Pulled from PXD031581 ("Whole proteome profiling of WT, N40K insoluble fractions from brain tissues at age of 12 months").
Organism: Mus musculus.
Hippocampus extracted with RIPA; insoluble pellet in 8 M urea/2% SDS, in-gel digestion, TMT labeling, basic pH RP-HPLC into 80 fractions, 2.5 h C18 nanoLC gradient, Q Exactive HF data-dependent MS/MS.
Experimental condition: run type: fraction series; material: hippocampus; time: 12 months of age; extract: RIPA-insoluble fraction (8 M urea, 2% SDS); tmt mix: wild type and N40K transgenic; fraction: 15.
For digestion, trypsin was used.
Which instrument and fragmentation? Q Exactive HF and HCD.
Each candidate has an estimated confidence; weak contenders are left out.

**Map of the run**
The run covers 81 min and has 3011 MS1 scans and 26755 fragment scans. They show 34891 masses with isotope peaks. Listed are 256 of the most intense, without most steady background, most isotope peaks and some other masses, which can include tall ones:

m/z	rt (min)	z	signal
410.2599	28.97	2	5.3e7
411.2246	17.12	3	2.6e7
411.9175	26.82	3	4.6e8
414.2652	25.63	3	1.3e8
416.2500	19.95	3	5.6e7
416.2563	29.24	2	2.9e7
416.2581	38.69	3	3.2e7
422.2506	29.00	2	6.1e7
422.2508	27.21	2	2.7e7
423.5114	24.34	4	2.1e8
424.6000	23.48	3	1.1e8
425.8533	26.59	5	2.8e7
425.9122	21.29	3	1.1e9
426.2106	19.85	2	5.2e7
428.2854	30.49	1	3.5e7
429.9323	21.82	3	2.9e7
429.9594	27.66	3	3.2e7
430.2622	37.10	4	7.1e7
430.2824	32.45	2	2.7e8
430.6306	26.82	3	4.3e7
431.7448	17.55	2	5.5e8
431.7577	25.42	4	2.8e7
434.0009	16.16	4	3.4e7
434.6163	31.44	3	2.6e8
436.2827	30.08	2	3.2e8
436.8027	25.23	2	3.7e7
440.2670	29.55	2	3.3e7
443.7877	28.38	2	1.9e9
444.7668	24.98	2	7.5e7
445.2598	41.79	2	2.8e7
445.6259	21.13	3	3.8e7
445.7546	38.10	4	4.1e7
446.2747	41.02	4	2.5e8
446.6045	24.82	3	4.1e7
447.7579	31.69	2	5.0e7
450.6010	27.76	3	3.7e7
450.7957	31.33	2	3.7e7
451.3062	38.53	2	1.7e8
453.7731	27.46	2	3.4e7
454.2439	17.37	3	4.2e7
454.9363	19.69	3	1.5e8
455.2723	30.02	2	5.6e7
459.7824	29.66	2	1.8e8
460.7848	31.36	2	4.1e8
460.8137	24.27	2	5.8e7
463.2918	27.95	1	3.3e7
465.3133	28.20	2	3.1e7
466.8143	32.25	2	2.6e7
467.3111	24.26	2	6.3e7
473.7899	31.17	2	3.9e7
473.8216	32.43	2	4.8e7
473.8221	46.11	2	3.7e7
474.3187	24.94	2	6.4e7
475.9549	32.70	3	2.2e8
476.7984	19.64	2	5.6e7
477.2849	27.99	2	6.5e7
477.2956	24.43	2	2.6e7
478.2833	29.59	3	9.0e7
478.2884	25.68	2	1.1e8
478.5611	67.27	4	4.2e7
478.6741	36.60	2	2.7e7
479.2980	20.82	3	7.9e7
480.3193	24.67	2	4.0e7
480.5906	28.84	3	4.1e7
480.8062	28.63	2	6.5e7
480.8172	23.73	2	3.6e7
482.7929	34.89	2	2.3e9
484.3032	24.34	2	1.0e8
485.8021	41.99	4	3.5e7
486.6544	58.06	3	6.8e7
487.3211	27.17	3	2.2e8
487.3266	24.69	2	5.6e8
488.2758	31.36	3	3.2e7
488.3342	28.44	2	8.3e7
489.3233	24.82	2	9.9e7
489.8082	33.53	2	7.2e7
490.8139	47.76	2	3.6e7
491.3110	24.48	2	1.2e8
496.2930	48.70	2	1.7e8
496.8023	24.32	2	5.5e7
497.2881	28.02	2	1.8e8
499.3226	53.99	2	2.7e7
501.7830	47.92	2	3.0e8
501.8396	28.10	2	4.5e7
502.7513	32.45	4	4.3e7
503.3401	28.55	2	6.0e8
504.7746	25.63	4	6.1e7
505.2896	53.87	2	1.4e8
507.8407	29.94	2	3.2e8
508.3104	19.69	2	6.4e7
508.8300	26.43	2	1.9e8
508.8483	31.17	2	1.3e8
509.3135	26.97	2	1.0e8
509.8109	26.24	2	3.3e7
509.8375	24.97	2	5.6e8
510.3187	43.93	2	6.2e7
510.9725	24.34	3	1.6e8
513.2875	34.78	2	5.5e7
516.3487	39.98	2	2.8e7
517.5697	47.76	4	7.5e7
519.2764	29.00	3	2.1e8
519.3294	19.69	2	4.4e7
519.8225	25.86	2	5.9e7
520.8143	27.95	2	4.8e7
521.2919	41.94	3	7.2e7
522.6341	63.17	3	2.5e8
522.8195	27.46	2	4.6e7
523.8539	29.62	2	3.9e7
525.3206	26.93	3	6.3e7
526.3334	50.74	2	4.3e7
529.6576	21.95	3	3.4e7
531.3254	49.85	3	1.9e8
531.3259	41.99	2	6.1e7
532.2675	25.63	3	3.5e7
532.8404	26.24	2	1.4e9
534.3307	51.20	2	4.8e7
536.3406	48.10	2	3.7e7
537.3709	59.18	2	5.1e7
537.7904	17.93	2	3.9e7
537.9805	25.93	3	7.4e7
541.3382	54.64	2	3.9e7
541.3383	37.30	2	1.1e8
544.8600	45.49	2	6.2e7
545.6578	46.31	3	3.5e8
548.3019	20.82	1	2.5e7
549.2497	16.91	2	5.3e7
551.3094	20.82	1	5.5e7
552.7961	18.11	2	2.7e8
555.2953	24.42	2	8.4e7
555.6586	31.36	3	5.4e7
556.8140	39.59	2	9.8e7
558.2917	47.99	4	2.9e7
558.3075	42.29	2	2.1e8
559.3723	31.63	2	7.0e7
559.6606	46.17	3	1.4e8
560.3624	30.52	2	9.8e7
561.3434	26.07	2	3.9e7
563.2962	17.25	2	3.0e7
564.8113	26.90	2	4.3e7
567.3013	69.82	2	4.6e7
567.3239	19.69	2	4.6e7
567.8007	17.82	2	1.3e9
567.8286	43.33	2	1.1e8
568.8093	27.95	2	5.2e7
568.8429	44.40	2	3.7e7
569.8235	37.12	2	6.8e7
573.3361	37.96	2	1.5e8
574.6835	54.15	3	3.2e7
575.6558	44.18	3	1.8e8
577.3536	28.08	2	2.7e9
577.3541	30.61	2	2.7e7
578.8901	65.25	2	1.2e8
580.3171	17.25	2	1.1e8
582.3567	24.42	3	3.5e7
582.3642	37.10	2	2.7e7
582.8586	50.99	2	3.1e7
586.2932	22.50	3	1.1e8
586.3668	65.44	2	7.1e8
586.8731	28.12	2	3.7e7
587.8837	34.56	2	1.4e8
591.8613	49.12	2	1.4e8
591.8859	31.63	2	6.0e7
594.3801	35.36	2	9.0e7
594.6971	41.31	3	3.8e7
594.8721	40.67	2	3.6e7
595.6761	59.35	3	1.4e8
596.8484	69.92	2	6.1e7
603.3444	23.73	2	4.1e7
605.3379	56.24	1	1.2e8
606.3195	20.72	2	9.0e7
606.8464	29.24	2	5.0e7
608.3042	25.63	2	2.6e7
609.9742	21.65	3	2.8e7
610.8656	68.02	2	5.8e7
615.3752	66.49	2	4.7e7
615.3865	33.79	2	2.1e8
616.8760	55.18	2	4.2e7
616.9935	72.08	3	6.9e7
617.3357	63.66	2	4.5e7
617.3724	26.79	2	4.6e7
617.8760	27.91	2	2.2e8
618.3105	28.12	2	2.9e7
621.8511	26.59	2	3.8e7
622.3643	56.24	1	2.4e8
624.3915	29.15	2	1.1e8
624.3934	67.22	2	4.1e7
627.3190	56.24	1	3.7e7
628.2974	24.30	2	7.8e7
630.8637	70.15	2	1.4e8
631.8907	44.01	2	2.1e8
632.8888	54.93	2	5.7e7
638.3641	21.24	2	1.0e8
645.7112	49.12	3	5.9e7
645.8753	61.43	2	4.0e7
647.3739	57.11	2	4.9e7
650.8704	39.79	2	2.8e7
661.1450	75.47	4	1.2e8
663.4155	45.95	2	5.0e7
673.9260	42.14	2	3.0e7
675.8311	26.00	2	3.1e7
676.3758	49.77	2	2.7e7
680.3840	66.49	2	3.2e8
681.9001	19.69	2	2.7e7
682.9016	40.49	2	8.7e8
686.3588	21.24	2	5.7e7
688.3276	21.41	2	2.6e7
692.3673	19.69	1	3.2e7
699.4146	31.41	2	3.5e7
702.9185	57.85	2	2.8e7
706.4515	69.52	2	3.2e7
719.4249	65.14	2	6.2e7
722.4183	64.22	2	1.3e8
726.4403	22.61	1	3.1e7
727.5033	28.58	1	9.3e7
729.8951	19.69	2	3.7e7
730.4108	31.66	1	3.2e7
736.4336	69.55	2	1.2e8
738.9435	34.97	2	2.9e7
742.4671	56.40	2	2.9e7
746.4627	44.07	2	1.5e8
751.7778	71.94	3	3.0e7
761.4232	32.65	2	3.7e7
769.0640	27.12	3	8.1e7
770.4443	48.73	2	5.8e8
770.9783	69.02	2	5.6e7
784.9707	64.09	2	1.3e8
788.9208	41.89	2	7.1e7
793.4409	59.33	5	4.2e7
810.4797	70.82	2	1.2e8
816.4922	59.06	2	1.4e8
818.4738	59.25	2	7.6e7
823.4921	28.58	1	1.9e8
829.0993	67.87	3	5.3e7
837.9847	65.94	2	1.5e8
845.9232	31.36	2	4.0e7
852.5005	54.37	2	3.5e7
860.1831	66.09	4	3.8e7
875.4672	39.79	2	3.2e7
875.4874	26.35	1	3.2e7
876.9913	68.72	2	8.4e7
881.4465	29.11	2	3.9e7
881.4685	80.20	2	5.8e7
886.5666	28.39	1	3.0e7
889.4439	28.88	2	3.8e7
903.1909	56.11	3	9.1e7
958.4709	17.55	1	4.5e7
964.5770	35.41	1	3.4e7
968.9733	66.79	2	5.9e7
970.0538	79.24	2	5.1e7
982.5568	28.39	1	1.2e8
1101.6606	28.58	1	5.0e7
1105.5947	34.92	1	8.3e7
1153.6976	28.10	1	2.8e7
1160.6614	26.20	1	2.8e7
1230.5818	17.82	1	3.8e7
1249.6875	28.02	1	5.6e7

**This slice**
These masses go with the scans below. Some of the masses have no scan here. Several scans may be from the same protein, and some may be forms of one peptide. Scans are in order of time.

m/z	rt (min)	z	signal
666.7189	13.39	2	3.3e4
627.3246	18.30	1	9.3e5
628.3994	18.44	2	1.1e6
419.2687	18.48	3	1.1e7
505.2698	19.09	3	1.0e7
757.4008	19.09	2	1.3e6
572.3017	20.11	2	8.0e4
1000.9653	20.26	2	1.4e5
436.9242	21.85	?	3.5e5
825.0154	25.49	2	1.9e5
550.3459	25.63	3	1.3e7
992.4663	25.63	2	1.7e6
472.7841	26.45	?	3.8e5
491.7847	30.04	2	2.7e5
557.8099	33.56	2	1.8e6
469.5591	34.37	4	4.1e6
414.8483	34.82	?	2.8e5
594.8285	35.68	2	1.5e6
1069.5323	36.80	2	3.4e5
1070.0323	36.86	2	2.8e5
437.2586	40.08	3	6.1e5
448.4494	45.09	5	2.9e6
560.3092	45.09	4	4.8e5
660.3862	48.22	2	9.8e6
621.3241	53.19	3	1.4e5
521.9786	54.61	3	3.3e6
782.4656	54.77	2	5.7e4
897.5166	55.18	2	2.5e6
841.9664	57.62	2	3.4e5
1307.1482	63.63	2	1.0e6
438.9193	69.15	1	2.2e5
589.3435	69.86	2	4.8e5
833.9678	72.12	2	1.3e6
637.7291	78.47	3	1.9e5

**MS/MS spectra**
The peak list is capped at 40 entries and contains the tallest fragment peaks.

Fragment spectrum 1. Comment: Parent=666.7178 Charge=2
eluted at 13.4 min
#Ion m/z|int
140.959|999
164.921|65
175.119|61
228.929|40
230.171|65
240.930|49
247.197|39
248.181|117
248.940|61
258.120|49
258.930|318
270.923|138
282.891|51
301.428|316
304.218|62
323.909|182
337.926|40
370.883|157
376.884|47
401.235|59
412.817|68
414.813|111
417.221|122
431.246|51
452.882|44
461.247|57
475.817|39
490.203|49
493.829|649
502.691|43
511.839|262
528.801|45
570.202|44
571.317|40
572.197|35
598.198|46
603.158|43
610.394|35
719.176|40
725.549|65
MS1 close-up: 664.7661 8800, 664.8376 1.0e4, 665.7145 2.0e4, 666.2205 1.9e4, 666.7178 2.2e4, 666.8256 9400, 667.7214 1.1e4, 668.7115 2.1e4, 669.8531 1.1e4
Fragment ions: no ion series assigned
Peptide candidates: none found

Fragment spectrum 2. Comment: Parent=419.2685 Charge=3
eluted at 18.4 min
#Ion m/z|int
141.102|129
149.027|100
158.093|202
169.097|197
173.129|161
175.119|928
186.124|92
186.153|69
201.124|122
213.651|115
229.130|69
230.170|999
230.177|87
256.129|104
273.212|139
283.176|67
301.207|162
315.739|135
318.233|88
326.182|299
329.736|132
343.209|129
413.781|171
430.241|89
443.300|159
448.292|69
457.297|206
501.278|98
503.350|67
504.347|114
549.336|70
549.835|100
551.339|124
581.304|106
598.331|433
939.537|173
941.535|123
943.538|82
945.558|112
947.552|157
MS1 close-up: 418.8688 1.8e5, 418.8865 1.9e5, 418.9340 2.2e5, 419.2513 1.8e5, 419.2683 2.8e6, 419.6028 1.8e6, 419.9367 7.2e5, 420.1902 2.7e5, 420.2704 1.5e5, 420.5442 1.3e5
Fragment ions: y1 +R at 175.119, y3 +PA at 343.209, y4 +S at 430.241, y5 +A at 501.278, y6 +P at 598.331, b1 +[TMT6plex]-A at 301.207, b2²⁺ +K[TMT6plex] at 329.736, b4²⁺ +PA at 413.781, b5²⁺ +S at 457.297, y1-NH3 at 158.093, y2-NH3 at 229.130, y3-NH3 at 326.182, y6-NH3 at 581.304, b5-H2O²⁺ at 448.292, a1 at 273.212, int. PA-CO at 141.102, int. PA at 169.097, int. PAS at 256.129, cleaved tag at 230.170
Peptide candidates:
  [TMT6plex]-AK[TMT6plex]PASPAR (prob. 99%)

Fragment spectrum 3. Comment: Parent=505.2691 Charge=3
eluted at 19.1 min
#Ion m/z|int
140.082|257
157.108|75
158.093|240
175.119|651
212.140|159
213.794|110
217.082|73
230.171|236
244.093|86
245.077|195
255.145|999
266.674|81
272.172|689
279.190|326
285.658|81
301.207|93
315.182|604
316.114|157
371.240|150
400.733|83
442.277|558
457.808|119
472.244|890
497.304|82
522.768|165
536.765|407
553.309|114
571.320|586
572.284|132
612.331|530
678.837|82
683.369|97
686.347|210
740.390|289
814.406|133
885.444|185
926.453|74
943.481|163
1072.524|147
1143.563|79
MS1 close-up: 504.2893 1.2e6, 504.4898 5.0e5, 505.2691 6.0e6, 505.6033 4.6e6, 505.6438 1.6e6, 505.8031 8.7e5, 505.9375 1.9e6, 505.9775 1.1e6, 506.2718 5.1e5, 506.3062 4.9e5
Fragment ions: y1 +R at 175.119, y2 +P at 272.172, y3 +V at 371.240, y4 +A at 442.277, y5 +E at 571.320, y6 +D at 686.347, y8 +GA at 814.406, y9 +A at 885.444, b1 +[TMT6plex]-A at 301.207, b4²⁺ +RGD at 315.182, b8 at 943.481, b8²⁺ at 472.244, b9 +E at 1072.524, b9²⁺ at 536.765, b10 +A at 1143.563, b10²⁺ at 572.284, y1-H2O at 157.108, y1-NH3 at 158.093, y2-NH3 at 255.145, y5-H2O at 553.309, b3-NH3 at 497.304, b4-NH3 at 612.331, b5-NH3 at 683.369, b6-NH3 at 740.390, b8-NH3 at 926.453, int. DE-CO at 217.082, int. GDA at 244.093, int. DE at 245.077, int. ADE at 316.114, cleaved tag at 230.171
Peptide candidates:
  [TMT6plex]-ARGDAGADEAVPR (prob. 99%)

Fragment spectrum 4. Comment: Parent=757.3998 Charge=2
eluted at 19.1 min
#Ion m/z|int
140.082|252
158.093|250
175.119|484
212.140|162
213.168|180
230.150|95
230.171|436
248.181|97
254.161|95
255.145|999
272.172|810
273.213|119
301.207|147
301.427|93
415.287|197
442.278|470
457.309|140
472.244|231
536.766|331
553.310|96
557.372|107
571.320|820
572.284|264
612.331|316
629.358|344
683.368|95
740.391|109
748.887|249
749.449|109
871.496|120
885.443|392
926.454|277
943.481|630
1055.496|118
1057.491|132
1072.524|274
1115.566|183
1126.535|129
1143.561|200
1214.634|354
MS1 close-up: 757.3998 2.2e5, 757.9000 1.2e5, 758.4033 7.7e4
The same neutral mass as scan 3, at another charge and at about the same time. Recurring here: scan 3's b9²⁺, b10, b10²⁺, y1, y2, y4, y5 and y9.
Fragment ions: y1 +R at 175.119, y2 +P at 272.172, y4 +AV at 442.278, y5 +E at 571.320, y9 at 885.443, y11 +GD at 1057.491, b1 +[TMT6plex]-A at 301.207, b2 +R at 457.309, b4 +GD at 629.358, b8 at 943.481, b8²⁺ at 472.244, b9 +E at 1072.524, b9²⁺ at 536.766, b10 +A at 1143.561, b10²⁺ at 572.284, y1-NH3 at 158.093, y2-H2O at 254.161, y2-NH3 at 255.145, y5-H2O at 553.310, b4-NH3 at 612.331, b5-NH3 at 683.368, b6-NH3 at 740.391, b8-NH3 at 926.454, b9-NH3 at 1055.496, b10-NH3 at 1126.535, a1 at 273.213, a10 at 1115.566, prec-NH3²⁺ at 748.887, cleaved tag at 230.171
Peptide candidates:
  [TMT6plex]-ARGDAGADEAVPR (prob. 99%)

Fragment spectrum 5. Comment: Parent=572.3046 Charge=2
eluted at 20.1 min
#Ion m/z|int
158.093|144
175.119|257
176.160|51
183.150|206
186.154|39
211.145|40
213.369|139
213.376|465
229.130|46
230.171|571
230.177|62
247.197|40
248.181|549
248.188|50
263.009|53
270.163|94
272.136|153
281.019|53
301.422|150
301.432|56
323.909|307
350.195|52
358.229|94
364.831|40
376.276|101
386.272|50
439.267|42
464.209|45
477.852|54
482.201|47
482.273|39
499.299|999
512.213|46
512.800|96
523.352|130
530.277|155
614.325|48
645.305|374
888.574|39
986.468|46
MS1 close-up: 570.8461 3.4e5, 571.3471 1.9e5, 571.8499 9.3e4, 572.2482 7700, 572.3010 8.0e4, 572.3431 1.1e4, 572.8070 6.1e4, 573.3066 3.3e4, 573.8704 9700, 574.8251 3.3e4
Fragment ions: y1 +R at 175.119, y5 at 499.299, y6 +D at 614.325, b1 +[TMT6plex]-Q at 358.229, b3 +GD at 530.277, b4 +D at 645.305, y1-NH3 at 158.093, y3-NH3 at 272.136, y5-NH3 at 482.273, cleaved tag at 230.171
Peptide candidates:
  [TMT6plex]-QGDDPIGGR (prob. 95%)

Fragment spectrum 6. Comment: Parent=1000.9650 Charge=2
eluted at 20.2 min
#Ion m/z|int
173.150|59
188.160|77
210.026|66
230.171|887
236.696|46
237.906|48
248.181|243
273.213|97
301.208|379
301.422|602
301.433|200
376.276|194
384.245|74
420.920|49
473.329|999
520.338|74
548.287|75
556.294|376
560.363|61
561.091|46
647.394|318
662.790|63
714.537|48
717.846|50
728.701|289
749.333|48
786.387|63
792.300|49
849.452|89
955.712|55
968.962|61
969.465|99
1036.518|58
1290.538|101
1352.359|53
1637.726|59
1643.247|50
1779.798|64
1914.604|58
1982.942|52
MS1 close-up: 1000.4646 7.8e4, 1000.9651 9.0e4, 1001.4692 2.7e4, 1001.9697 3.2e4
Fragment ions: y1 +K[TMT6plex] at 376.276, y2 +P at 473.329, y3 +S at 560.363, y4 +S at 647.394, y6 +SD at 849.452, b1 +[TMT6plex]-A at 301.208, b5 at 749.333, b2-CH4SO at 384.245, b4-CH4SO at 556.294, a1 at 273.213, cleaved tag at 230.171
Peptide candidates:
  [TMT6plex]-AM[Oxidation]GDEESGESDSSPK[TMT6plex] picked at isotope +1 (prob. 99%)

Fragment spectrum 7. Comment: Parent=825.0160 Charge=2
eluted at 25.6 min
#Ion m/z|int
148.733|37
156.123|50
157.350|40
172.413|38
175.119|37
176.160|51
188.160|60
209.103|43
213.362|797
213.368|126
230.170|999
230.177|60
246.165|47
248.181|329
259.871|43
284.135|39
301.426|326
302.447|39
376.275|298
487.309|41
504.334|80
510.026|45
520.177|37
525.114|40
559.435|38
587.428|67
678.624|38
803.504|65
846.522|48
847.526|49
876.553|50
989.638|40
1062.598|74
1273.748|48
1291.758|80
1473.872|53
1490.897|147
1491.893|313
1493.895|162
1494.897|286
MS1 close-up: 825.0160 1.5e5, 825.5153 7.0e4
Fragment ions: y1 +K[TMT6plex] at 376.275, y2 +Q at 504.334, y5 +TLQ at 846.522, y7 +SE at 1062.598, b1 +[TMT6plex]-K[TMT6plex] at 587.428, b3 +SE at 803.504, b7 at 1273.748, y2-NH3 at 487.309, a1 at 559.435, cleaved tag at 230.170, y5 M+1 at 847.526
Peptide candidates:
  [TMT6plex]-K[TMT6plex]SETLQQK[TMT6plex] (prob. 90%)

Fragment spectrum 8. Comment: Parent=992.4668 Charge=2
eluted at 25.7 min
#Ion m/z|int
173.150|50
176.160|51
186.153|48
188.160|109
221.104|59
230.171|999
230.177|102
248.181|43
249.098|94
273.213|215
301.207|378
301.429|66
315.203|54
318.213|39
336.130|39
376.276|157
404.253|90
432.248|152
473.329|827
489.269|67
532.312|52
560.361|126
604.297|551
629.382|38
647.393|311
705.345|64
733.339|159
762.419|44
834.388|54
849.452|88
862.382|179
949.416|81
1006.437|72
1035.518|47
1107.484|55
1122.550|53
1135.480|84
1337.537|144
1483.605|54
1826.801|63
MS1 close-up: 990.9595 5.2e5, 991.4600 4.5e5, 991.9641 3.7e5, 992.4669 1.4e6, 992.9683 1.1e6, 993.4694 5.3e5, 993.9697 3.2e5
Fragment ions: y1 +K[TMT6plex] at 376.276, y2 +P at 473.329, y3 +S at 560.361, y4 +S at 647.393, y5 +D at 762.419, y6 +S at 849.452, y8 +GE at 1035.518, y9 +S at 1122.550, b1 +[TMT6plex]-A at 301.207, b2 +M at 432.248, b3 +G at 489.269, b4 +D at 604.297, b5 +E at 733.339, b6 +E at 862.382, b7 +S at 949.416, b8 +G at 1006.437, b9 +E at 1135.480, b11 +SD at 1337.537, y4-H2O at 629.382, a1 at 273.213, a2 at 404.253, a5 at 705.345, a6 at 834.388, a9 at 1107.484, cleaved tag at 230.171
Peptide candidates:
  [TMT6plex]-AMGDEESGESDSSPK[TMT6plex] (prob. 99%)

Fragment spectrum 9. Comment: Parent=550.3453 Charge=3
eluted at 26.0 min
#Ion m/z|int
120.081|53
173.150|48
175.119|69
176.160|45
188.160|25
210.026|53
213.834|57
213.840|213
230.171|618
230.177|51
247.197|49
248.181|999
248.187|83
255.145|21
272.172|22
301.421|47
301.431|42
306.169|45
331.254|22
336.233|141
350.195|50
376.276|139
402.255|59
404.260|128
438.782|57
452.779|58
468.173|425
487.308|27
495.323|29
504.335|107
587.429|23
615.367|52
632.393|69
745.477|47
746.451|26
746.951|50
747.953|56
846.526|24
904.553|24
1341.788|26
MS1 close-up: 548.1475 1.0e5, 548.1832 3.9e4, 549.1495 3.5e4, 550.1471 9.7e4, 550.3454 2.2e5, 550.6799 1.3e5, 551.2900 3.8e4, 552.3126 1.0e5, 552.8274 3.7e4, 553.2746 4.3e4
Same neutral mass as scan 7, at another charge and at about the same time. Shared peaks include scan 7's b1, y1, y2 and y5.
Fragment ions: y1 +K[TMT6plex] at 376.276, y2 +Q at 504.335, y3 +Q at 632.393, y4 +L at 745.477, y5 +T at 846.526, b1 +[TMT6plex]-K[TMT6plex] at 587.429, b3²⁺ +SE at 402.255, b4 +T at 904.553, b4²⁺ at 452.779, y2-NH3 at 487.308, y3-NH3 at 615.367, cleaved tag at 230.171
Peptide candidates:
  [TMT6plex]-K[TMT6plex]SETLQQK[TMT6plex] (prob. 99%)

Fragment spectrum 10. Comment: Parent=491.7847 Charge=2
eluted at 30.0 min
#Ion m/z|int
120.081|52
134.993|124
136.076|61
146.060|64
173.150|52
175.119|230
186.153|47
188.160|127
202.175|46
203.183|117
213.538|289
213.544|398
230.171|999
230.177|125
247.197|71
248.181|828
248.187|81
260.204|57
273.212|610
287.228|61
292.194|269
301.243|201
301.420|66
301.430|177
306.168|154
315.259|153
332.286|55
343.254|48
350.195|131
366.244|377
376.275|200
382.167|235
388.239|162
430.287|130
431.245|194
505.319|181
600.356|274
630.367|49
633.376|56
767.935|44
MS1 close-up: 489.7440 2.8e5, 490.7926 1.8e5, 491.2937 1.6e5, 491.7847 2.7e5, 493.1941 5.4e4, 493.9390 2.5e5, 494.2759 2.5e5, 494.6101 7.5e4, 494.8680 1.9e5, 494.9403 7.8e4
Fragment ions: no ion series assigned
Peptide candidates: unknown

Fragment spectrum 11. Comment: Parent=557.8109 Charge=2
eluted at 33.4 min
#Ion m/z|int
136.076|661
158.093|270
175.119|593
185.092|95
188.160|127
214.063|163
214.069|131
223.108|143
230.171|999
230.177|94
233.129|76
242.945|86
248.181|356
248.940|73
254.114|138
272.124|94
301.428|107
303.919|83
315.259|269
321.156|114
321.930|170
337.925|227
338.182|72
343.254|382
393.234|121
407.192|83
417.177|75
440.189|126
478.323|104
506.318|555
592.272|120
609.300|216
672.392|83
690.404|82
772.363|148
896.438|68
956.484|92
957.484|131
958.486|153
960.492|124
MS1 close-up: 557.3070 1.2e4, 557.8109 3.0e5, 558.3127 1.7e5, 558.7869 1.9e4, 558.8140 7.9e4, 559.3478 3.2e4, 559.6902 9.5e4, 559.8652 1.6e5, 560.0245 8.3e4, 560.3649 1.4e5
Fragment ions: y1 +R at 175.119, y2 +Y at 338.182, y5 +PSS at 609.300, y6 +Y at 772.363, b1 +[TMT6plex]-I at 343.254, b2 +Y at 506.318, b4 +PS at 690.404, y1-NH3 at 158.093, y2-NH3 at 321.156, y5-NH3 at 592.272, b4-H2O at 672.392, a1 at 315.259, a2 at 478.323, int. PS at 185.092, int. PSS-H2O at 254.114, int. PSS at 272.124, imm. Y at 136.076, cleaved tag at 230.171
Peptide candidates:
  [TMT6plex]-IYPSSYR (prob. 99%)

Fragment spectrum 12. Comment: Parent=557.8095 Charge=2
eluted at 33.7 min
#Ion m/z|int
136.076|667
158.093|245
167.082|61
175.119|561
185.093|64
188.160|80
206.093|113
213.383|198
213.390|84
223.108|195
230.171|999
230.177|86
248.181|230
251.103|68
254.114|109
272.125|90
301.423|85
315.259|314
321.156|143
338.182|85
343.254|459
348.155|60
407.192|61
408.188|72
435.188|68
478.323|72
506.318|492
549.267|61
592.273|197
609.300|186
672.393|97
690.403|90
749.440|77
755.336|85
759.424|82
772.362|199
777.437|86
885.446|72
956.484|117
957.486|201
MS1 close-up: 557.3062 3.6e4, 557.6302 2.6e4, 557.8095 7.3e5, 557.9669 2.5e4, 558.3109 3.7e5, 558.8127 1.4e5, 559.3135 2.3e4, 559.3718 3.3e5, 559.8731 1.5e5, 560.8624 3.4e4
Same precursor as scan 11 and at about the same time. Recurring here: that scan's b1, b2, b4, y1, y2, y5 and y6.
Fragment ions: y1 +R at 175.119, y2 +Y at 338.182, y5 +PSS at 609.300, y6 +Y at 772.362, b1 +[TMT6plex]-I at 343.254, b2 +Y at 506.318, b4 +PS at 690.403, b5 +S at 777.437, y1-NH3 at 158.093, y2-NH3 at 321.156, y3-NH3 at 408.188, y5-NH3 at 592.273, y6-NH3 at 755.336, b4-H2O at 672.393, b5-H2O at 759.424, a1 at 315.259, a2 at 478.323, a5 at 749.440, int. PS-H2O at 167.082, int. PS at 185.093, int. SY-CO at 223.108, int. SY at 251.103, int. PSS-H2O at 254.114, int. PSS at 272.125, int. YPS at 348.155, int. YPSS at 435.188, imm. Y at 136.076, cleaved tag at 230.171
Peptide candidates:
  [TMT6plex]-IYPSSYR (prob. 99%)

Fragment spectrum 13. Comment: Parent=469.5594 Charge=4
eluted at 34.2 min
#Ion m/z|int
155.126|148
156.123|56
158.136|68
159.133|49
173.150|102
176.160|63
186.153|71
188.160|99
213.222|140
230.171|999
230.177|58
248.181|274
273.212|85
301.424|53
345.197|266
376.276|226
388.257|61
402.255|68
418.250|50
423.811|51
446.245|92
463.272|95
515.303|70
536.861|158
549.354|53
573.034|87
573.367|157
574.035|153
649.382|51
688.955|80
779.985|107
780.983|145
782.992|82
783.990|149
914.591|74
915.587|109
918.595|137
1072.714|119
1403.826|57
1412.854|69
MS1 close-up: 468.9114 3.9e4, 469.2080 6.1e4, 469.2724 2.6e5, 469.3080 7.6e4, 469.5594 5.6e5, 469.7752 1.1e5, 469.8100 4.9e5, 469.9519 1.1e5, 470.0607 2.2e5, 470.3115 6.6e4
Fragment ions: y1 +K[TMT6plex] at 376.276, y3²⁺ +LK[TMT6plex] at 423.811, y5 +PE at 1072.714, y5²⁺ at 536.861, b1 +[TMT6plex]-D at 345.197, b2 +T at 446.245, b3²⁺ +K[TMT6plex] at 402.255, b5²⁺ +PE at 515.303, a2 at 418.250, cleaved tag at 230.171
Peptide candidates:
  [TMT6plex]-DTK[TMT6plex]PELK[TMT6plex]K[TMT6plex] (prob. 99%)

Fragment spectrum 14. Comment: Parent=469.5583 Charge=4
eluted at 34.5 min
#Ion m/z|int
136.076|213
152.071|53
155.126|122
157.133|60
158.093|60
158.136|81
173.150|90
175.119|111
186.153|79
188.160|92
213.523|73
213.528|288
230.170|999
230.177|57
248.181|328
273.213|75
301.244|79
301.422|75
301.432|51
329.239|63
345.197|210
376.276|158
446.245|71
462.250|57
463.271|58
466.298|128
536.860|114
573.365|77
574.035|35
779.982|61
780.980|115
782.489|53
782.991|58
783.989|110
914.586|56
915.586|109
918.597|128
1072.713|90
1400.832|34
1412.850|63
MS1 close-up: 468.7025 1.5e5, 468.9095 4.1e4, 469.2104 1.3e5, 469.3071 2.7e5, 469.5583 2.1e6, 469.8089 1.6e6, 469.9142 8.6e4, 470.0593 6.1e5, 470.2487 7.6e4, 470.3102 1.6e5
The same precursor as scan 13 and at about the same time. The peaks in common include scan 13's b1, b2, y1, y5 and y5²⁺.
Fragment ions: y1 +K[TMT6plex] at 376.276, y5 at 1072.713, y5²⁺ at 536.860, b1 +[TMT6plex]-D at 345.197, b2 +T at 446.245, cleaved tag at 230.170
Peptide candidates:
  [TMT6plex]-DTK[TMT6plex]PELK[TMT6plex]K[TMT6plex] (prob. 90%)

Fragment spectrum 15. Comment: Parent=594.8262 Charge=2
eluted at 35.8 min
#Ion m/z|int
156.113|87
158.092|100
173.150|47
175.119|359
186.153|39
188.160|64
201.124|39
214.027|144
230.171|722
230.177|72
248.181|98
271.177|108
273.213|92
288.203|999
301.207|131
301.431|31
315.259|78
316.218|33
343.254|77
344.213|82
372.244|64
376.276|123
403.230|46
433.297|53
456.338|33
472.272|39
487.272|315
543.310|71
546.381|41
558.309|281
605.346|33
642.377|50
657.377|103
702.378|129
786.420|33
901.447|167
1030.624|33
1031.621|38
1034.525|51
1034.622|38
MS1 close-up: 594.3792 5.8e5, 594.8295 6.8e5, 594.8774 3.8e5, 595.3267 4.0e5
Fragment ions: y1 +R at 175.119, y2 +L at 288.203, y3 +D at 403.230, y6 +AVE at 702.378, b1 +[TMT6plex]-A at 301.207, b2 +A at 372.244, b3 +D at 487.272, b4 +A at 558.309, b5 +V at 657.377, b6 +E at 786.420, b7 +D at 901.447, y1-NH3 at 158.092, y2-NH3 at 271.177, a1 at 273.213, cleaved tag at 230.171
Peptide candidates:
  [TMT6plex]-AADAVEDLR (prob. 99%)
Probably co-isolated: [TMT6plex]-NAGAVIGK[TMT6plex] (2+, m/z 594.38): y1 at 376.276, y2 at 433.297, b3 at 472.272, b4 at 543.310, y3 at 546.381, b5 at 642.377

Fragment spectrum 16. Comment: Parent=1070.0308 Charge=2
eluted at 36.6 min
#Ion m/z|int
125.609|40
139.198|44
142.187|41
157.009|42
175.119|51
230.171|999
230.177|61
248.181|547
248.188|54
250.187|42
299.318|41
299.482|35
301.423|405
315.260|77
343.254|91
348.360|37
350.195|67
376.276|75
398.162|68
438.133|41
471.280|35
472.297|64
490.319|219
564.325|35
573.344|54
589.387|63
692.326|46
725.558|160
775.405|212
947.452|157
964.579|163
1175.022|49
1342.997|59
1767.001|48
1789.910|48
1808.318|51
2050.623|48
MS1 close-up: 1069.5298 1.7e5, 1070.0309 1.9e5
Fragment ions: y1 +K[TMT6plex] at 376.276, y2 +N at 490.319, y3 +V at 589.387, b1 +[TMT6plex]-L at 343.254, b2 +E at 472.297, b3 +T at 573.344, b5 +SD at 775.405, b7 +GD at 947.452, a1 at 315.260, cleaved tag at 230.171
Peptide candidates:
  [TMT6plex]-LETSDGDEEGSAEVNK[TMT6plex] picked at isotope +1 (prob. 99%)

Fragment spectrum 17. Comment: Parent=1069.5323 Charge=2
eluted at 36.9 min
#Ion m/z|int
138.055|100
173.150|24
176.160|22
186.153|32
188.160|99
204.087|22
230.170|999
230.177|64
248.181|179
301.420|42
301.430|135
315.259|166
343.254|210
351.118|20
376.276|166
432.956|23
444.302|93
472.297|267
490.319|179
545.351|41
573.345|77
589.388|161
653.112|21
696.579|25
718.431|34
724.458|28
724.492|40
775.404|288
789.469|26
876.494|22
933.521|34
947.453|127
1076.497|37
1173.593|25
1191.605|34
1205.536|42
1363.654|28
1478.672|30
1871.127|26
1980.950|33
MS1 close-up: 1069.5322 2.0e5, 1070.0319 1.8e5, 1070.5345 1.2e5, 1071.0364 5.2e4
Fragment ions: y1 +K[TMT6plex] at 376.276, y2 +N at 490.319, y3 +V at 589.388, y4 +E at 718.431, y5 +A at 789.469, y6 +S at 876.494, y7 +G at 933.521, y9 +EE at 1191.605, y11 +GD at 1363.654, y12 +D at 1478.672, b1 +[TMT6plex]-L at 343.254, b2 +E at 472.297, b3 +T at 573.345, b5 +SD at 775.404, b7 +GD at 947.453, b8 +E at 1076.497, b9 +E at 1205.536, y9-H2O at 1173.593, a1 at 315.259, a2 at 444.302, a3 at 545.351, cleaved tag at 230.170
Peptide candidates:
  [TMT6plex]-LETSDGDEEGSAEVNK[TMT6plex] (prob. 99%)

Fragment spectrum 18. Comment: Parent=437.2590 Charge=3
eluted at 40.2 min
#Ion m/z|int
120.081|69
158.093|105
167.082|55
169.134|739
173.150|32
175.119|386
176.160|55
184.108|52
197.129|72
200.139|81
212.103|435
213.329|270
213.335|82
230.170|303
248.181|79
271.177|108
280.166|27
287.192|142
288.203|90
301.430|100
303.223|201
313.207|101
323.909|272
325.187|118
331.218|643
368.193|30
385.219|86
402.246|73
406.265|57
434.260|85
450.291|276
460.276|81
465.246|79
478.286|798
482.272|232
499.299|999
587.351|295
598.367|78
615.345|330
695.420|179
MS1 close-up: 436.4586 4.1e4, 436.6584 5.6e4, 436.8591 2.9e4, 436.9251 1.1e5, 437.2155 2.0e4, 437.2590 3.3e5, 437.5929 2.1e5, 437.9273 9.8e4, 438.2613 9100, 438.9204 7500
Fragment ions: y1 +R at 175.119, y2 +L at 288.203, y3 +N at 402.246, y4 +P at 499.299, y5 +V at 598.367, y6 +P at 695.420, b1 +[TMT6plex]-T at 331.218, b2 +F at 478.286, b3 +H at 615.345, y1-NH3 at 158.093, y2-NH3 at 271.177, y3-NH3 at 385.219, y4-NH3 at 482.272, b2-H2O at 460.276, a1 at 303.223, a2 at 450.291, a3 at 587.351, int. PV-CO at 169.134, int. PN-CO at 184.108, int. PV at 197.129, int. PN at 212.103, int. PNL at 325.187, imm. F at 120.081, cleaved tag at 230.170
Peptide candidates:
  [TMT6plex]-TFHPVPNLR (prob. 99%)

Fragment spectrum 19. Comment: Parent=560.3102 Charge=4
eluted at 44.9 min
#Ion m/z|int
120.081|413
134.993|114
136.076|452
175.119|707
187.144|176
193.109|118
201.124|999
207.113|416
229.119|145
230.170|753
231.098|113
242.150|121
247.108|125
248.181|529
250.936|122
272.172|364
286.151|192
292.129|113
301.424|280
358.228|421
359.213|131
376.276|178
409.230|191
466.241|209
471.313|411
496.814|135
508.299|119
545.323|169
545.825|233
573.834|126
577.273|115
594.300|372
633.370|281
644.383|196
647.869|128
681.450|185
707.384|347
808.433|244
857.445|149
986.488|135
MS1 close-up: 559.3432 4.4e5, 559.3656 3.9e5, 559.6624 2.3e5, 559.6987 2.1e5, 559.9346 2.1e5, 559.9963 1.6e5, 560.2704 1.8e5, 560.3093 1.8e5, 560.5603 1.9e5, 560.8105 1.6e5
Fragment ions: y1 +R at 175.119, y3 +YQ at 466.241, y4 +Q at 594.300, y5 +L at 707.384, y6 +T at 808.433, b1 +[TMT6plex]-Q at 358.228, b2 +L at 471.313, b4 +PL at 681.450, b7²⁺ +HRD at 545.323, b8²⁺ +G at 573.834, y2-NH3 at 286.151, y4-NH3 at 577.273, int. LQ at 242.150, int. QY at 292.129, imm. F at 120.081, imm. Y at 136.076, cleaved tag at 230.170
Peptide candidates:
  [TMT6plex]-QLPLHRDGFHTLQYQR (prob. 99%)

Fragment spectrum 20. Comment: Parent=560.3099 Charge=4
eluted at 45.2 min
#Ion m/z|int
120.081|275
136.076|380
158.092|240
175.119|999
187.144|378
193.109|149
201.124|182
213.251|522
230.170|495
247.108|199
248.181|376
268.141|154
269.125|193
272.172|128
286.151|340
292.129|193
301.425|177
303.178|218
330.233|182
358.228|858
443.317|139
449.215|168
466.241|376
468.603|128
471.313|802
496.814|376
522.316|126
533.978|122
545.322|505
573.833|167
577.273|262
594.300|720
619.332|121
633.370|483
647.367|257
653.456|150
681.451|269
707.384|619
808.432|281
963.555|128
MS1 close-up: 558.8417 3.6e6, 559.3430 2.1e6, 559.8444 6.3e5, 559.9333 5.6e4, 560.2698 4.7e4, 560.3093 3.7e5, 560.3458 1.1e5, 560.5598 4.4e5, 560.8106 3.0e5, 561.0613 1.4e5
The same precursor as scan 19 and at about the same time. Recurring here: that scan's b4, b7²⁺, b8²⁺, y1, y3, y4, y5 and y6.
Fragment ions: y1 +R at 175.119, y2 +Q at 303.178, y3 +Y at 466.241, y4 +Q at 594.300, y5 +L at 707.384, y6 +T at 808.432, b1 +[TMT6plex]-Q at 358.228, b2 +L at 471.313, b4 +PL at 681.451, b7²⁺ +HRD at 545.322, b8²⁺ +G at 573.833, b9²⁺ +F at 647.367, y1-NH3 at 158.092, y2-NH3 at 286.151, y3-NH3 at 449.215, y4-NH3 at 577.273, a1 at 330.233, a2 at 443.317, a4 at 653.456, int. QY at 292.129, int. PLHRD at 619.332, imm. F at 120.081, imm. Y at 136.076, cleaved tag at 230.170
Peptide candidates:
  [TMT6plex]-QLPLHRDGFHTLQYQR (prob. 99%)

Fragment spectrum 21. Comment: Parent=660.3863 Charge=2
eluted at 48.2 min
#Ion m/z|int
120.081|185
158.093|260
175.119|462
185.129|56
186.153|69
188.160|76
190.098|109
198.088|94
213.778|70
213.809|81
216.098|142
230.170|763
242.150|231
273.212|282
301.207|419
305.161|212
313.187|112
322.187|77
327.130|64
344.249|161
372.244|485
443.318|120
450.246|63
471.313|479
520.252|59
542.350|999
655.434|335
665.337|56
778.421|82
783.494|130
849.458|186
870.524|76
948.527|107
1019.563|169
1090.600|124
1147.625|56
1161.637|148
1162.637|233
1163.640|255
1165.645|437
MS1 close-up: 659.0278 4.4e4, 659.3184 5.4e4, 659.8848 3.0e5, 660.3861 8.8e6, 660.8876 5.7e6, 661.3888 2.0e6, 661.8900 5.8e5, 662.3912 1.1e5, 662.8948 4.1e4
Fragment ions: y1 +R at 175.119, y2 +F at 322.187, y3 +Q at 450.246, y5 +QS at 665.337, y6 +I at 778.421, y7 +A at 849.458, y8 +V at 948.527, y9 +A at 1019.563, b1 +[TMT6plex]-A at 301.207, b2 +A at 372.244, b3 +V at 471.313, b4 +A at 542.350, b5 +I at 655.434, b6 +Q at 783.494, b7 +S at 870.524, y1-NH3 at 158.093, y2-NH3 at 305.161, y4-NH3 at 520.252, a1 at 273.212, a2 at 344.249, a3 at 443.318, int. AI at 185.129, int. QS-H2O at 198.088, int. QS at 216.098, int. IQ at 242.150, int. AIQ at 313.187, imm. F at 120.081, cleaved tag at 230.170
Peptide candidates:
  [TMT6plex]-AAVAIQSQFR (prob. 99%)

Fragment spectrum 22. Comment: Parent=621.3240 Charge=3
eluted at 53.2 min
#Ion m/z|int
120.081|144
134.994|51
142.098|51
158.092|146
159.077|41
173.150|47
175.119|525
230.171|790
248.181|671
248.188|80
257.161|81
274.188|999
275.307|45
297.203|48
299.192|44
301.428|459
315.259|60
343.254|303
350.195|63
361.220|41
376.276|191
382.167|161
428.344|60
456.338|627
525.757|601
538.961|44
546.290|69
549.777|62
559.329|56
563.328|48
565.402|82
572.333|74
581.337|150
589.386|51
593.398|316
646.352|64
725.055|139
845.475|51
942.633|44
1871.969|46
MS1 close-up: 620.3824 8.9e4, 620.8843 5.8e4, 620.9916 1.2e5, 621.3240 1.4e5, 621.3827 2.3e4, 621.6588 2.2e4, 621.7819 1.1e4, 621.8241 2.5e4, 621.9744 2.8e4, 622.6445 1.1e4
Fragment ions: y1 +R at 175.119, y2 +V at 274.188, y6 at 646.352, b1 +[TMT6plex]-L at 343.254, b2 +L at 456.338, b3 +H at 593.398, b3²⁺ at 297.203, y1-NH3 at 158.092, y2-NH3 at 257.161, a1 at 315.259, a2 at 428.344, a3 at 565.402, int. GT at 159.077, cleaved tag at 230.171
Peptide candidates:
  [TMT6plex]-LLHVSEC[Carbamidomethyl]M[Oxidation]GTVDVR picked at isotope +1 (prob. 85%)

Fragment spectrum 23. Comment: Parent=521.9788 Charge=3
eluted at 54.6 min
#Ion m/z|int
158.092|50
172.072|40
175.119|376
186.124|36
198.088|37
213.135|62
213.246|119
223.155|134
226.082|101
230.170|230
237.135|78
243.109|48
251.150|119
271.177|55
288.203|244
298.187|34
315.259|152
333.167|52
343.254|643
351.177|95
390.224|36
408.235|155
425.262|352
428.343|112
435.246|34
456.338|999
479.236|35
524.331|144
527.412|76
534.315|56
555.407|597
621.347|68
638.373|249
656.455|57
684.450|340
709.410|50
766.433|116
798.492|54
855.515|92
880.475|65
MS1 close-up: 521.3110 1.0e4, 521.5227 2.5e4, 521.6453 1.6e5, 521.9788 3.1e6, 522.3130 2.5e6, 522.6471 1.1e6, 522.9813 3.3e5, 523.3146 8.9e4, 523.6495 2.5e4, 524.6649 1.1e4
Fragment ions: y1 +R at 175.119, y2 +I at 288.203, y3 +H at 425.262, y3²⁺ at 213.135, y4 +V at 524.331, y5 +N at 638.373, y6 +A at 709.410, y7 +G at 766.433, y8 +N at 880.475, b1 +[TMT6plex]-L at 343.254, b2 +L at 456.338, b3 +V at 555.407, b4 +E at 684.450, b5 +N at 798.492, b6 +G at 855.515, y1-NH3 at 158.092, y2-NH3 at 271.177, y3-NH3 at 408.235, y5-NH3 at 621.347, a1 at 315.259, a2 at 428.343, a3 at 527.412, a4 at 656.455, int. NG at 172.072, int. HI-CO at 223.155, int. VH at 237.135, int. NGA at 243.109, int. HI at 251.150, int. NVH at 351.177, cleaved tag at 230.170
Peptide candidates:
  [TMT6plex]-LLVENGANVHIR (prob. 99%)

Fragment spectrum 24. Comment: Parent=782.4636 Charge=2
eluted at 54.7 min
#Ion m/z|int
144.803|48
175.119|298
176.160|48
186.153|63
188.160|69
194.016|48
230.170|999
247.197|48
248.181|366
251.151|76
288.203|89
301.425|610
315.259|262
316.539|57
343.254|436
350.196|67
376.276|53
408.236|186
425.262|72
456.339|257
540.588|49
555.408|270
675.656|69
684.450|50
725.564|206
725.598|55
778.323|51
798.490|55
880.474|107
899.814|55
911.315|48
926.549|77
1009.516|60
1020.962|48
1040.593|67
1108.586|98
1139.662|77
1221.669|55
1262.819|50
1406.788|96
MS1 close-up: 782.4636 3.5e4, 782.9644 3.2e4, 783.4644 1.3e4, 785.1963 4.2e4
Same neutral mass as scan 23, at another charge and at about the same time. Shared peaks include scan 23's b2, b3, b4, b5, y1, y2, y3 and y8.
Fragment ions: y1 +R at 175.119, y2 +I at 288.203, y3 +H at 425.262, y8 at 880.474, y9 +E at 1009.516, y10 +V at 1108.586, y11 +L at 1221.669, b1 +[TMT6plex]-L at 343.254, b2 +L at 456.339, b3 +V at 555.408, b4 +E at 684.450, b5 +N at 798.490, b7 +GA at 926.549, b8 +N at 1040.593, b9 +V at 1139.662, y3-NH3 at 408.236, a1 at 315.259, int. HI at 251.151, cleaved tag at 230.170
Peptide candidates:
  [TMT6plex]-LLVENGANVHIR (prob. 99%)

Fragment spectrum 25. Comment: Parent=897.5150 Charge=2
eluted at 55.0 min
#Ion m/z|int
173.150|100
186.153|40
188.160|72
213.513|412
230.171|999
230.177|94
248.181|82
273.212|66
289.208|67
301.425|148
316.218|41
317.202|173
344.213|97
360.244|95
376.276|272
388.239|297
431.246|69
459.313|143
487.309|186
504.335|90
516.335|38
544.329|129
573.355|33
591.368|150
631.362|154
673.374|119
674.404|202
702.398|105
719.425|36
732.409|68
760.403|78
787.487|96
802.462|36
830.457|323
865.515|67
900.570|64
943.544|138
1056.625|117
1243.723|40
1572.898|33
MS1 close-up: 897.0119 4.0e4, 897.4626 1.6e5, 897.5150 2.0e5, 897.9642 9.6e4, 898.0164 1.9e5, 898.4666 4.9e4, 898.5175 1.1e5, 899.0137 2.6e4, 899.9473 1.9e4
Fragment ions: y1 +K[TMT6plex] at 376.276, y2 +Q at 504.335, y3 +S at 591.368, b1 +[TMT6plex]-S at 317.202, b2 +A at 388.239, b3 +V at 487.309, b4 +G at 544.329, b5 +S at 631.362, b6 +A at 702.398, b7 +Q at 830.457, b8 +L at 943.544, b9 +L at 1056.625, y3-H2O at 573.355, y5-CH4SO at 787.487, y6-CH4SO at 900.570, y10-CH4SO at 1243.723, a1 at 289.208, a2 at 360.244, a3 at 459.313, a4 at 516.335, a6 at 674.404, a7 at 802.462, prec-CH4SO²⁺ at 865.515, cleaved tag at 230.171
Peptide candidates:
  [TMT6plex]-SAVGSAQLLM[Oxidation]SQK[TMT6plex] (prob. 99%)

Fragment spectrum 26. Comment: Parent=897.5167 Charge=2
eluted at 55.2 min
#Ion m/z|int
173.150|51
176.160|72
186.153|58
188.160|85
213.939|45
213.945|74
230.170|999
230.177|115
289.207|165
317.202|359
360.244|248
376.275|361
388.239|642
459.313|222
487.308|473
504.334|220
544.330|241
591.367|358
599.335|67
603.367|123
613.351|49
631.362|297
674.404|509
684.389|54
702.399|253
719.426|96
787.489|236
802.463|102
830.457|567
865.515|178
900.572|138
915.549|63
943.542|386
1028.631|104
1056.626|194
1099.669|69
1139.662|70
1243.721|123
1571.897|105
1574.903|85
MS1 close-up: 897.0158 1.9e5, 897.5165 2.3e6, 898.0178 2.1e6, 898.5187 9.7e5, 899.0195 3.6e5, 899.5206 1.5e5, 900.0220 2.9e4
Same precursor as scan 25 and at about the same time. Shared peaks include scan 25's b5, b6, b7, b8, b9, y1, y2 and y3.
Fragment ions: y1 +K[TMT6plex] at 376.275, y2 +Q at 504.334, y3 +S at 591.367, b1 +[TMT6plex]-S at 317.202, b2 +A at 388.239, b3 +V at 487.308, b4 +G at 544.330, b5 +S at 631.362, b6 +A at 702.399, b7 +Q at 830.457, b8 +L at 943.542, b9 +L at 1056.626, y5-CH4SO at 787.489, y6-CH4SO at 900.572, y8-CH4SO at 1099.669, y10-CH4SO at 1243.721, b5-H2O at 613.351, b6-H2O at 684.389, b10-CH4SO at 1139.662, a1 at 289.207, a2 at 360.244, a3 at 459.313, a5 at 603.367, a6 at 674.404, a7 at 802.463, a8 at 915.549, a9 at 1028.631, prec-CH4SO²⁺ at 865.515, cleaved tag at 230.170
Peptide candidates:
  [TMT6plex]-SAVGSAQLLM[Oxidation]SQK[TMT6plex] (prob. 99%)

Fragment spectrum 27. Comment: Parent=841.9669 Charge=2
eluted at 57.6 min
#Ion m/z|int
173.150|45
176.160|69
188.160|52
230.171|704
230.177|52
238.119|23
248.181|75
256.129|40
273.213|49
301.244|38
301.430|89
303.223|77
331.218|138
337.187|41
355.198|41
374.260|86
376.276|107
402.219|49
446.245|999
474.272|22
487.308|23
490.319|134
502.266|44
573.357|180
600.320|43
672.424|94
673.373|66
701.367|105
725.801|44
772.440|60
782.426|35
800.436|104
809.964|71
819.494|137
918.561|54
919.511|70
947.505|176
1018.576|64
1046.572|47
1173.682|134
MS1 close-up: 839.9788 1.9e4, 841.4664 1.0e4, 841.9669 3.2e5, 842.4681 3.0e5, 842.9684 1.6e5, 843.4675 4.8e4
Fragment ions: y1 +K[TMT6plex] at 376.276, y2 +N at 490.319, b1 +[TMT6plex]-T at 331.218, b2 +D at 446.245, b4 +PG at 600.320, b5 +T at 701.367, b6 +V at 800.436, b7 +F at 947.505, b8 +V at 1046.572, y3-CH4SO at 573.357, y4-CH4SO at 672.424, y5-CH4SO at 819.494, y6-CH4SO at 918.561, y9-CH4SO at 1173.682, b6-H2O at 782.426, a1 at 303.223, a5 at 673.373, a6 at 772.440, a7 at 919.511, a8 at 1018.576, prec-CH4SO²⁺ at 809.964, int. PGT-H2O at 238.119, int. PGT at 256.129, int. PGTV at 355.198, int. PGTVF at 502.266, cleaved tag at 230.171
Peptide candidates:
  [TMT6plex]-TDPGTVFVM[Oxidation]NK[TMT6plex] (prob. 99%)

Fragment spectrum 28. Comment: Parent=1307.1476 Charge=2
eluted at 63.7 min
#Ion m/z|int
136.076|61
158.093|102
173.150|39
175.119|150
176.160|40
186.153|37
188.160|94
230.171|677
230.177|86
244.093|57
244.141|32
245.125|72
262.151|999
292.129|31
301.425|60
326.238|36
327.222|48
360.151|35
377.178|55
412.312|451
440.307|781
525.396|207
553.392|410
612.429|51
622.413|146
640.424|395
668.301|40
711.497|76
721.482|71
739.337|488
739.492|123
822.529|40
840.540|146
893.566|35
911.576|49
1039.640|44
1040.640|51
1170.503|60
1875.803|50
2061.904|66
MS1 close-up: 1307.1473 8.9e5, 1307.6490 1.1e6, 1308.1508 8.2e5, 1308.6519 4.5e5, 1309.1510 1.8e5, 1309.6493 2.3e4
Fragment ions: y1 +R at 175.119, y2 +S at 262.151, y3 +D at 377.178, y5 +YQ at 668.301, y6 +A at 739.337, y10 at 1170.503, b1 +[TMT6plex]-P at 327.222, b2 +L at 440.307, b3 +I at 553.392, b4 +S at 640.424, b5 +V at 739.492, b6 +T at 840.540, b7 +A at 911.576, b8 +Q at 1039.640, y1-NH3 at 158.093, y2-H2O at 244.141, y2-NH3 at 245.125, y3-NH3 at 360.151, b4-H2O at 622.413, b5-H2O at 721.482, b6-H2O at 822.529, b7-H2O at 893.566, a2 at 412.312, a3 at 525.396, a4 at 612.429, a5 at 711.497, int. QD at 244.093, int. YQ at 292.129, imm. Y at 136.076, cleaved tag at 230.171, b8 M+1 at 1040.640
Peptide candidates:
  [TMT6plex]-PLISVTAQSSTESTQDAYQDSR (prob. 99%)

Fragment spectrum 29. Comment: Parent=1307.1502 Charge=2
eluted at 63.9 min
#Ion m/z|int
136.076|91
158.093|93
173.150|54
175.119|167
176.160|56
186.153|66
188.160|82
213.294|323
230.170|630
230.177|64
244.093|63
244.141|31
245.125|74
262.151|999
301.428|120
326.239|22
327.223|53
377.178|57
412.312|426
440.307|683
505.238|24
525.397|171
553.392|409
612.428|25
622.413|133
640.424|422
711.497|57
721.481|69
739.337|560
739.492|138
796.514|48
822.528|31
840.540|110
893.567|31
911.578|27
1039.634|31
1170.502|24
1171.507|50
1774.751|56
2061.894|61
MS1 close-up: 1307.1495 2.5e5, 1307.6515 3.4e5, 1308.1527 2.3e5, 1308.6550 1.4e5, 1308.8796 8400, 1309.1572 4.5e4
Same precursor as scan 28 and at about the same time. The peaks in common include that scan's b6, b7, b8, y1, y2, y3, y6 and y10.
Fragment ions: y1 +R at 175.119, y2 +S at 262.151, y3 +D at 377.178, y4 +Q at 505.238, y6 +AY at 739.337, y10 at 1170.502, b1 +[TMT6plex]-P at 327.223, b2 +L at 440.307, b3 +I at 553.392, b4 +S at 640.424, b5 +V at 739.492, b6 +T at 840.540, b7 +A at 911.578, b8 +Q at 1039.634, y1-NH3 at 158.093, y2-H2O at 244.141, y2-NH3 at 245.125, b4-H2O at 622.413, b5-H2O at 721.481, b6-H2O at 822.528, b7-H2O at 893.567, a2 at 412.312, a3 at 525.397, a4 at 612.428, a5 at 711.497, int. QD at 244.093, imm. Y at 136.076, cleaved tag at 230.170
Peptide candidates:
  [TMT6plex]-PLISVTAQSSTESTQDAYQDSR (prob. 99%)

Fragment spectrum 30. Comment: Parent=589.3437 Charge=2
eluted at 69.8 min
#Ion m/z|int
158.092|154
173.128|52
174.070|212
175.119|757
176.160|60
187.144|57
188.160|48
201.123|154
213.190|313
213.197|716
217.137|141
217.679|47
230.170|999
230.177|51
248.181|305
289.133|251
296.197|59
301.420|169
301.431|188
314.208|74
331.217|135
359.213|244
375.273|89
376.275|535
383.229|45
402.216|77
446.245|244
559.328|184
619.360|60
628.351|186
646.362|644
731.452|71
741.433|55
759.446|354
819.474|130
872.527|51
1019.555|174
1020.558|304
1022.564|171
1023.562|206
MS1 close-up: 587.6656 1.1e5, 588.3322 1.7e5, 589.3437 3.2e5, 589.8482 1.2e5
Fragment ions: y1 +R at 175.119, y5 at 619.360, y7 +SI at 819.474, b1 +[TMT6plex]-E at 359.213, b2 +S at 446.245, b3 +I at 559.328, b4 +S at 646.362, b5 +L at 759.446, b6 +L at 872.527, y1-NH3 at 158.092, y2-NH3 at 289.133, y3-NH3 at 402.216, b4-H2O at 628.351, b5-H2O at 741.433, a1 at 331.217, a5 at 731.452, int. SI-CO at 173.128, int. SI at 201.123, int. ISL-H2O at 296.197, int. ISL at 314.208, cleaved tag at 230.170
Peptide candidates:
  [TMT6plex]-ESISLLMR (prob. 99%)

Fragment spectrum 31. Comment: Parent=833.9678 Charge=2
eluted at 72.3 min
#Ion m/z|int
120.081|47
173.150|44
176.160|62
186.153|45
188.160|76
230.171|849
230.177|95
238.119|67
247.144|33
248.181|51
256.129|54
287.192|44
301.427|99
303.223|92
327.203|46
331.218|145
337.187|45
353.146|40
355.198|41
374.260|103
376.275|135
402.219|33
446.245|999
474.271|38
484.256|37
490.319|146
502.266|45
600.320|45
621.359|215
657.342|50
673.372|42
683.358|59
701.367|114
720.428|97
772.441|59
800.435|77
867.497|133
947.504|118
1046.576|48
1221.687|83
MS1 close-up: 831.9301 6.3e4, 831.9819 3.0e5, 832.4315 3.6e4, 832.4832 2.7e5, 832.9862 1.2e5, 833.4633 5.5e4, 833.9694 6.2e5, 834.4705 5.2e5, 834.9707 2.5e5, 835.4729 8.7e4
Against scan 27, this peptide measures about 16.00 Da lighter. The peaks in common include scan 27's b2, b4, b5, b6, b7, b8, y1 and y2.
Fragment ions: y1 +K[TMT6plex] at 376.275, y2 +N at 490.319, y3 +M at 621.359, y4 +V at 720.428, y5 +F at 867.497, y9 at 1221.687, b1 +[TMT6plex]-T at 331.218, b2 +D at 446.245, b4 +PG at 600.320, b5 +T at 701.367, b6 +V at 800.435, b7 +F at 947.504, b8 +V at 1046.576, b5-H2O at 683.358, a1 at 303.223, a5 at 673.372, a6 at 772.441, int. PGT-H2O at 238.119, int. VF at 247.144, int. PGT at 256.129, int. PGTV at 355.198, int. PGTVF at 502.266, imm. F at 120.081, cleaved tag at 230.171
Peptide candidates:
  [TMT6plex]-TDPGTVFVMNK[TMT6plex] (prob. 99%)

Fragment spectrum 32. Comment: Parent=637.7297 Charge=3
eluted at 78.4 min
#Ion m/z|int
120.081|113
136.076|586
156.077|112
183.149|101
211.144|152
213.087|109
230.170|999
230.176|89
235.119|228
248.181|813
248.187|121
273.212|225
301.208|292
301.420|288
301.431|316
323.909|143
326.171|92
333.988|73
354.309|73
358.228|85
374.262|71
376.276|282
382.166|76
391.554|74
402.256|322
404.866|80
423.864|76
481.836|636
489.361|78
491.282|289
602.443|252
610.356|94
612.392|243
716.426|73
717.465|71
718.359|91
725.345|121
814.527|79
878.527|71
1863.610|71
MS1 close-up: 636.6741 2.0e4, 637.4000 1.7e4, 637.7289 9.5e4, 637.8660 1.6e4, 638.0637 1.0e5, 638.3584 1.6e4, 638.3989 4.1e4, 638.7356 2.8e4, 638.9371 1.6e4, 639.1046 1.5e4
Fragment ions: y1 +K[TMT6plex] at 376.276, y2 +L at 489.361, y3 +L at 602.443, y4 +D at 717.465, y5 +P at 814.527, b1 +[TMT6plex]-A at 301.208, b2 +T at 402.256, b4 +PL at 612.392, a1 at 273.212, a2 at 374.262, int. PDL at 326.171, cleaved tag at 230.170
Peptide candidates:
  [TMT6plex]-ATPLLESRPDLLK[TMT6plex] (prob. 99%)

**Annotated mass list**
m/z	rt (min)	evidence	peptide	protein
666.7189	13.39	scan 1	unassigned	-
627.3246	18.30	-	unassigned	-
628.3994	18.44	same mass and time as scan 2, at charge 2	[TMT6plex]-AK[TMT6plex]PASPAR	Map1a
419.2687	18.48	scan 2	[TMT6plex]-AK[TMT6plex]PASPAR	Map1a
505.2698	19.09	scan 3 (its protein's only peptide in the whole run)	[TMT6plex]-ARGDAGADEAVPR	Frrs1l (rests on one peptide)
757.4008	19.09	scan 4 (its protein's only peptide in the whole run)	[TMT6plex]-ARGDAGADEAVPR	Frrs1l (rests on one peptide)
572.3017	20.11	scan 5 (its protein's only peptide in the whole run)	[TMT6plex]-QGDDPIGGR	Tns3 (rests on one peptide)
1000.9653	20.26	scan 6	[TMT6plex]-AM[Oxidation]GDEESGESDSSPK[TMT6plex] picked at isotope +1	Dlgap2
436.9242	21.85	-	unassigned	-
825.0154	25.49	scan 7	[TMT6plex]-K[TMT6plex]SETLQQK[TMT6plex]	Map1a
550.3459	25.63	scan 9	[TMT6plex]-K[TMT6plex]SETLQQK[TMT6plex]	Map1a
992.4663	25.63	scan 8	[TMT6plex]-AMGDEESGESDSSPK[TMT6plex]	Dlgap2
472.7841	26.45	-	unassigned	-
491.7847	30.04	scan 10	unassigned	-
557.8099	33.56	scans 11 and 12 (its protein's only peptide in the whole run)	[TMT6plex]-IYPSSYR	Plch2 (rests on one peptide)
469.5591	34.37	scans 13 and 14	[TMT6plex]-DTK[TMT6plex]PELK[TMT6plex]K[TMT6plex]	Map1a
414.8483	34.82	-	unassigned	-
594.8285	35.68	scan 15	[TMT6plex]-AADAVEDLR	Pacsin2
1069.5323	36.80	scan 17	[TMT6plex]-LETSDGDEEGSAEVNK[TMT6plex]	Trpv2
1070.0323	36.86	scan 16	[TMT6plex]-LETSDGDEEGSAEVNK[TMT6plex] picked at isotope +1	Trpv2
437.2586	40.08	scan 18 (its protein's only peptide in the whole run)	[TMT6plex]-TFHPVPNLR	Lrrtm4 (rests on one peptide)
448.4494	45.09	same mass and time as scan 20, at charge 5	[TMT6plex]-QLPLHRDGFHTLQYQR	Dlgap2
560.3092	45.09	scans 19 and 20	[TMT6plex]-QLPLHRDGFHTLQYQR	Dlgap2
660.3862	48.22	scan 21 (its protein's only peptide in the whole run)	[TMT6plex]-AAVAIQSQFR	Pcp4 (rests on one peptide)
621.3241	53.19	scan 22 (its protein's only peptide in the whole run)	[TMT6plex]-LLHVSEC[Carbamidomethyl]M[Oxidation]GTVDVR picked at isotope +1	Slc8a2 (rests on one peptide)
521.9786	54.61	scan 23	[TMT6plex]-LLVENGANVHIR	Trpv2
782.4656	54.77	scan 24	[TMT6plex]-LLVENGANVHIR	Trpv2
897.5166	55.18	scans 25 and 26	[TMT6plex]-SAVGSAQLLM[Oxidation]SQK[TMT6plex]	Dlgap2 (or a close relative)
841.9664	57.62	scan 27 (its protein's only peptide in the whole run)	[TMT6plex]-TDPGTVFVM[Oxidation]NK[TMT6plex]	Mrpl39 (rests on one peptide)
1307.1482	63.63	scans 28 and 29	[TMT6plex]-PLISVTAQSSTESTQDAYQDSR	Dlgap2
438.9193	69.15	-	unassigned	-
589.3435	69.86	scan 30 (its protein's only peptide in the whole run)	[TMT6plex]-ESISLLMR	Nckap1l (rests on one peptide)
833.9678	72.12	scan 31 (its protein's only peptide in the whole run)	[TMT6plex]-TDPGTVFVMNK[TMT6plex]	Mrpl39 (rests on one peptide)
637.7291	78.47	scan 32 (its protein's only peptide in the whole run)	[TMT6plex]-ATPLLESRPDLLK[TMT6plex]	Cdk5rap2 (rests on one peptide)

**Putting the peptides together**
- Scans 2, 7, 9, 13 and 14: 3 peptides of Microtubule-associated protein 1A (Map1a, Q9QYR6). These scans cover residues 451-458, 1348-1355 and 2587-2594 of its 2776 residues.
- Scans 6, 8, 19, 20, 25, 26, 28 and 29: 4 peptides of Disks large-associated protein 2 (Dlgap2, Q8BJ42). These scans cover residues 202-217, 444-458, 628-649 and 912-924 of its 1059 residues. 1 of the peptides could also come from a close relative.
- Scans 16, 17, 23 and 24: 2 peptides of Transient receptor potential cation channel subfamily V member 2 (Trpv2, Q9WTR1). These scans cover residues 12-27 and 177-188 of its 756 residues.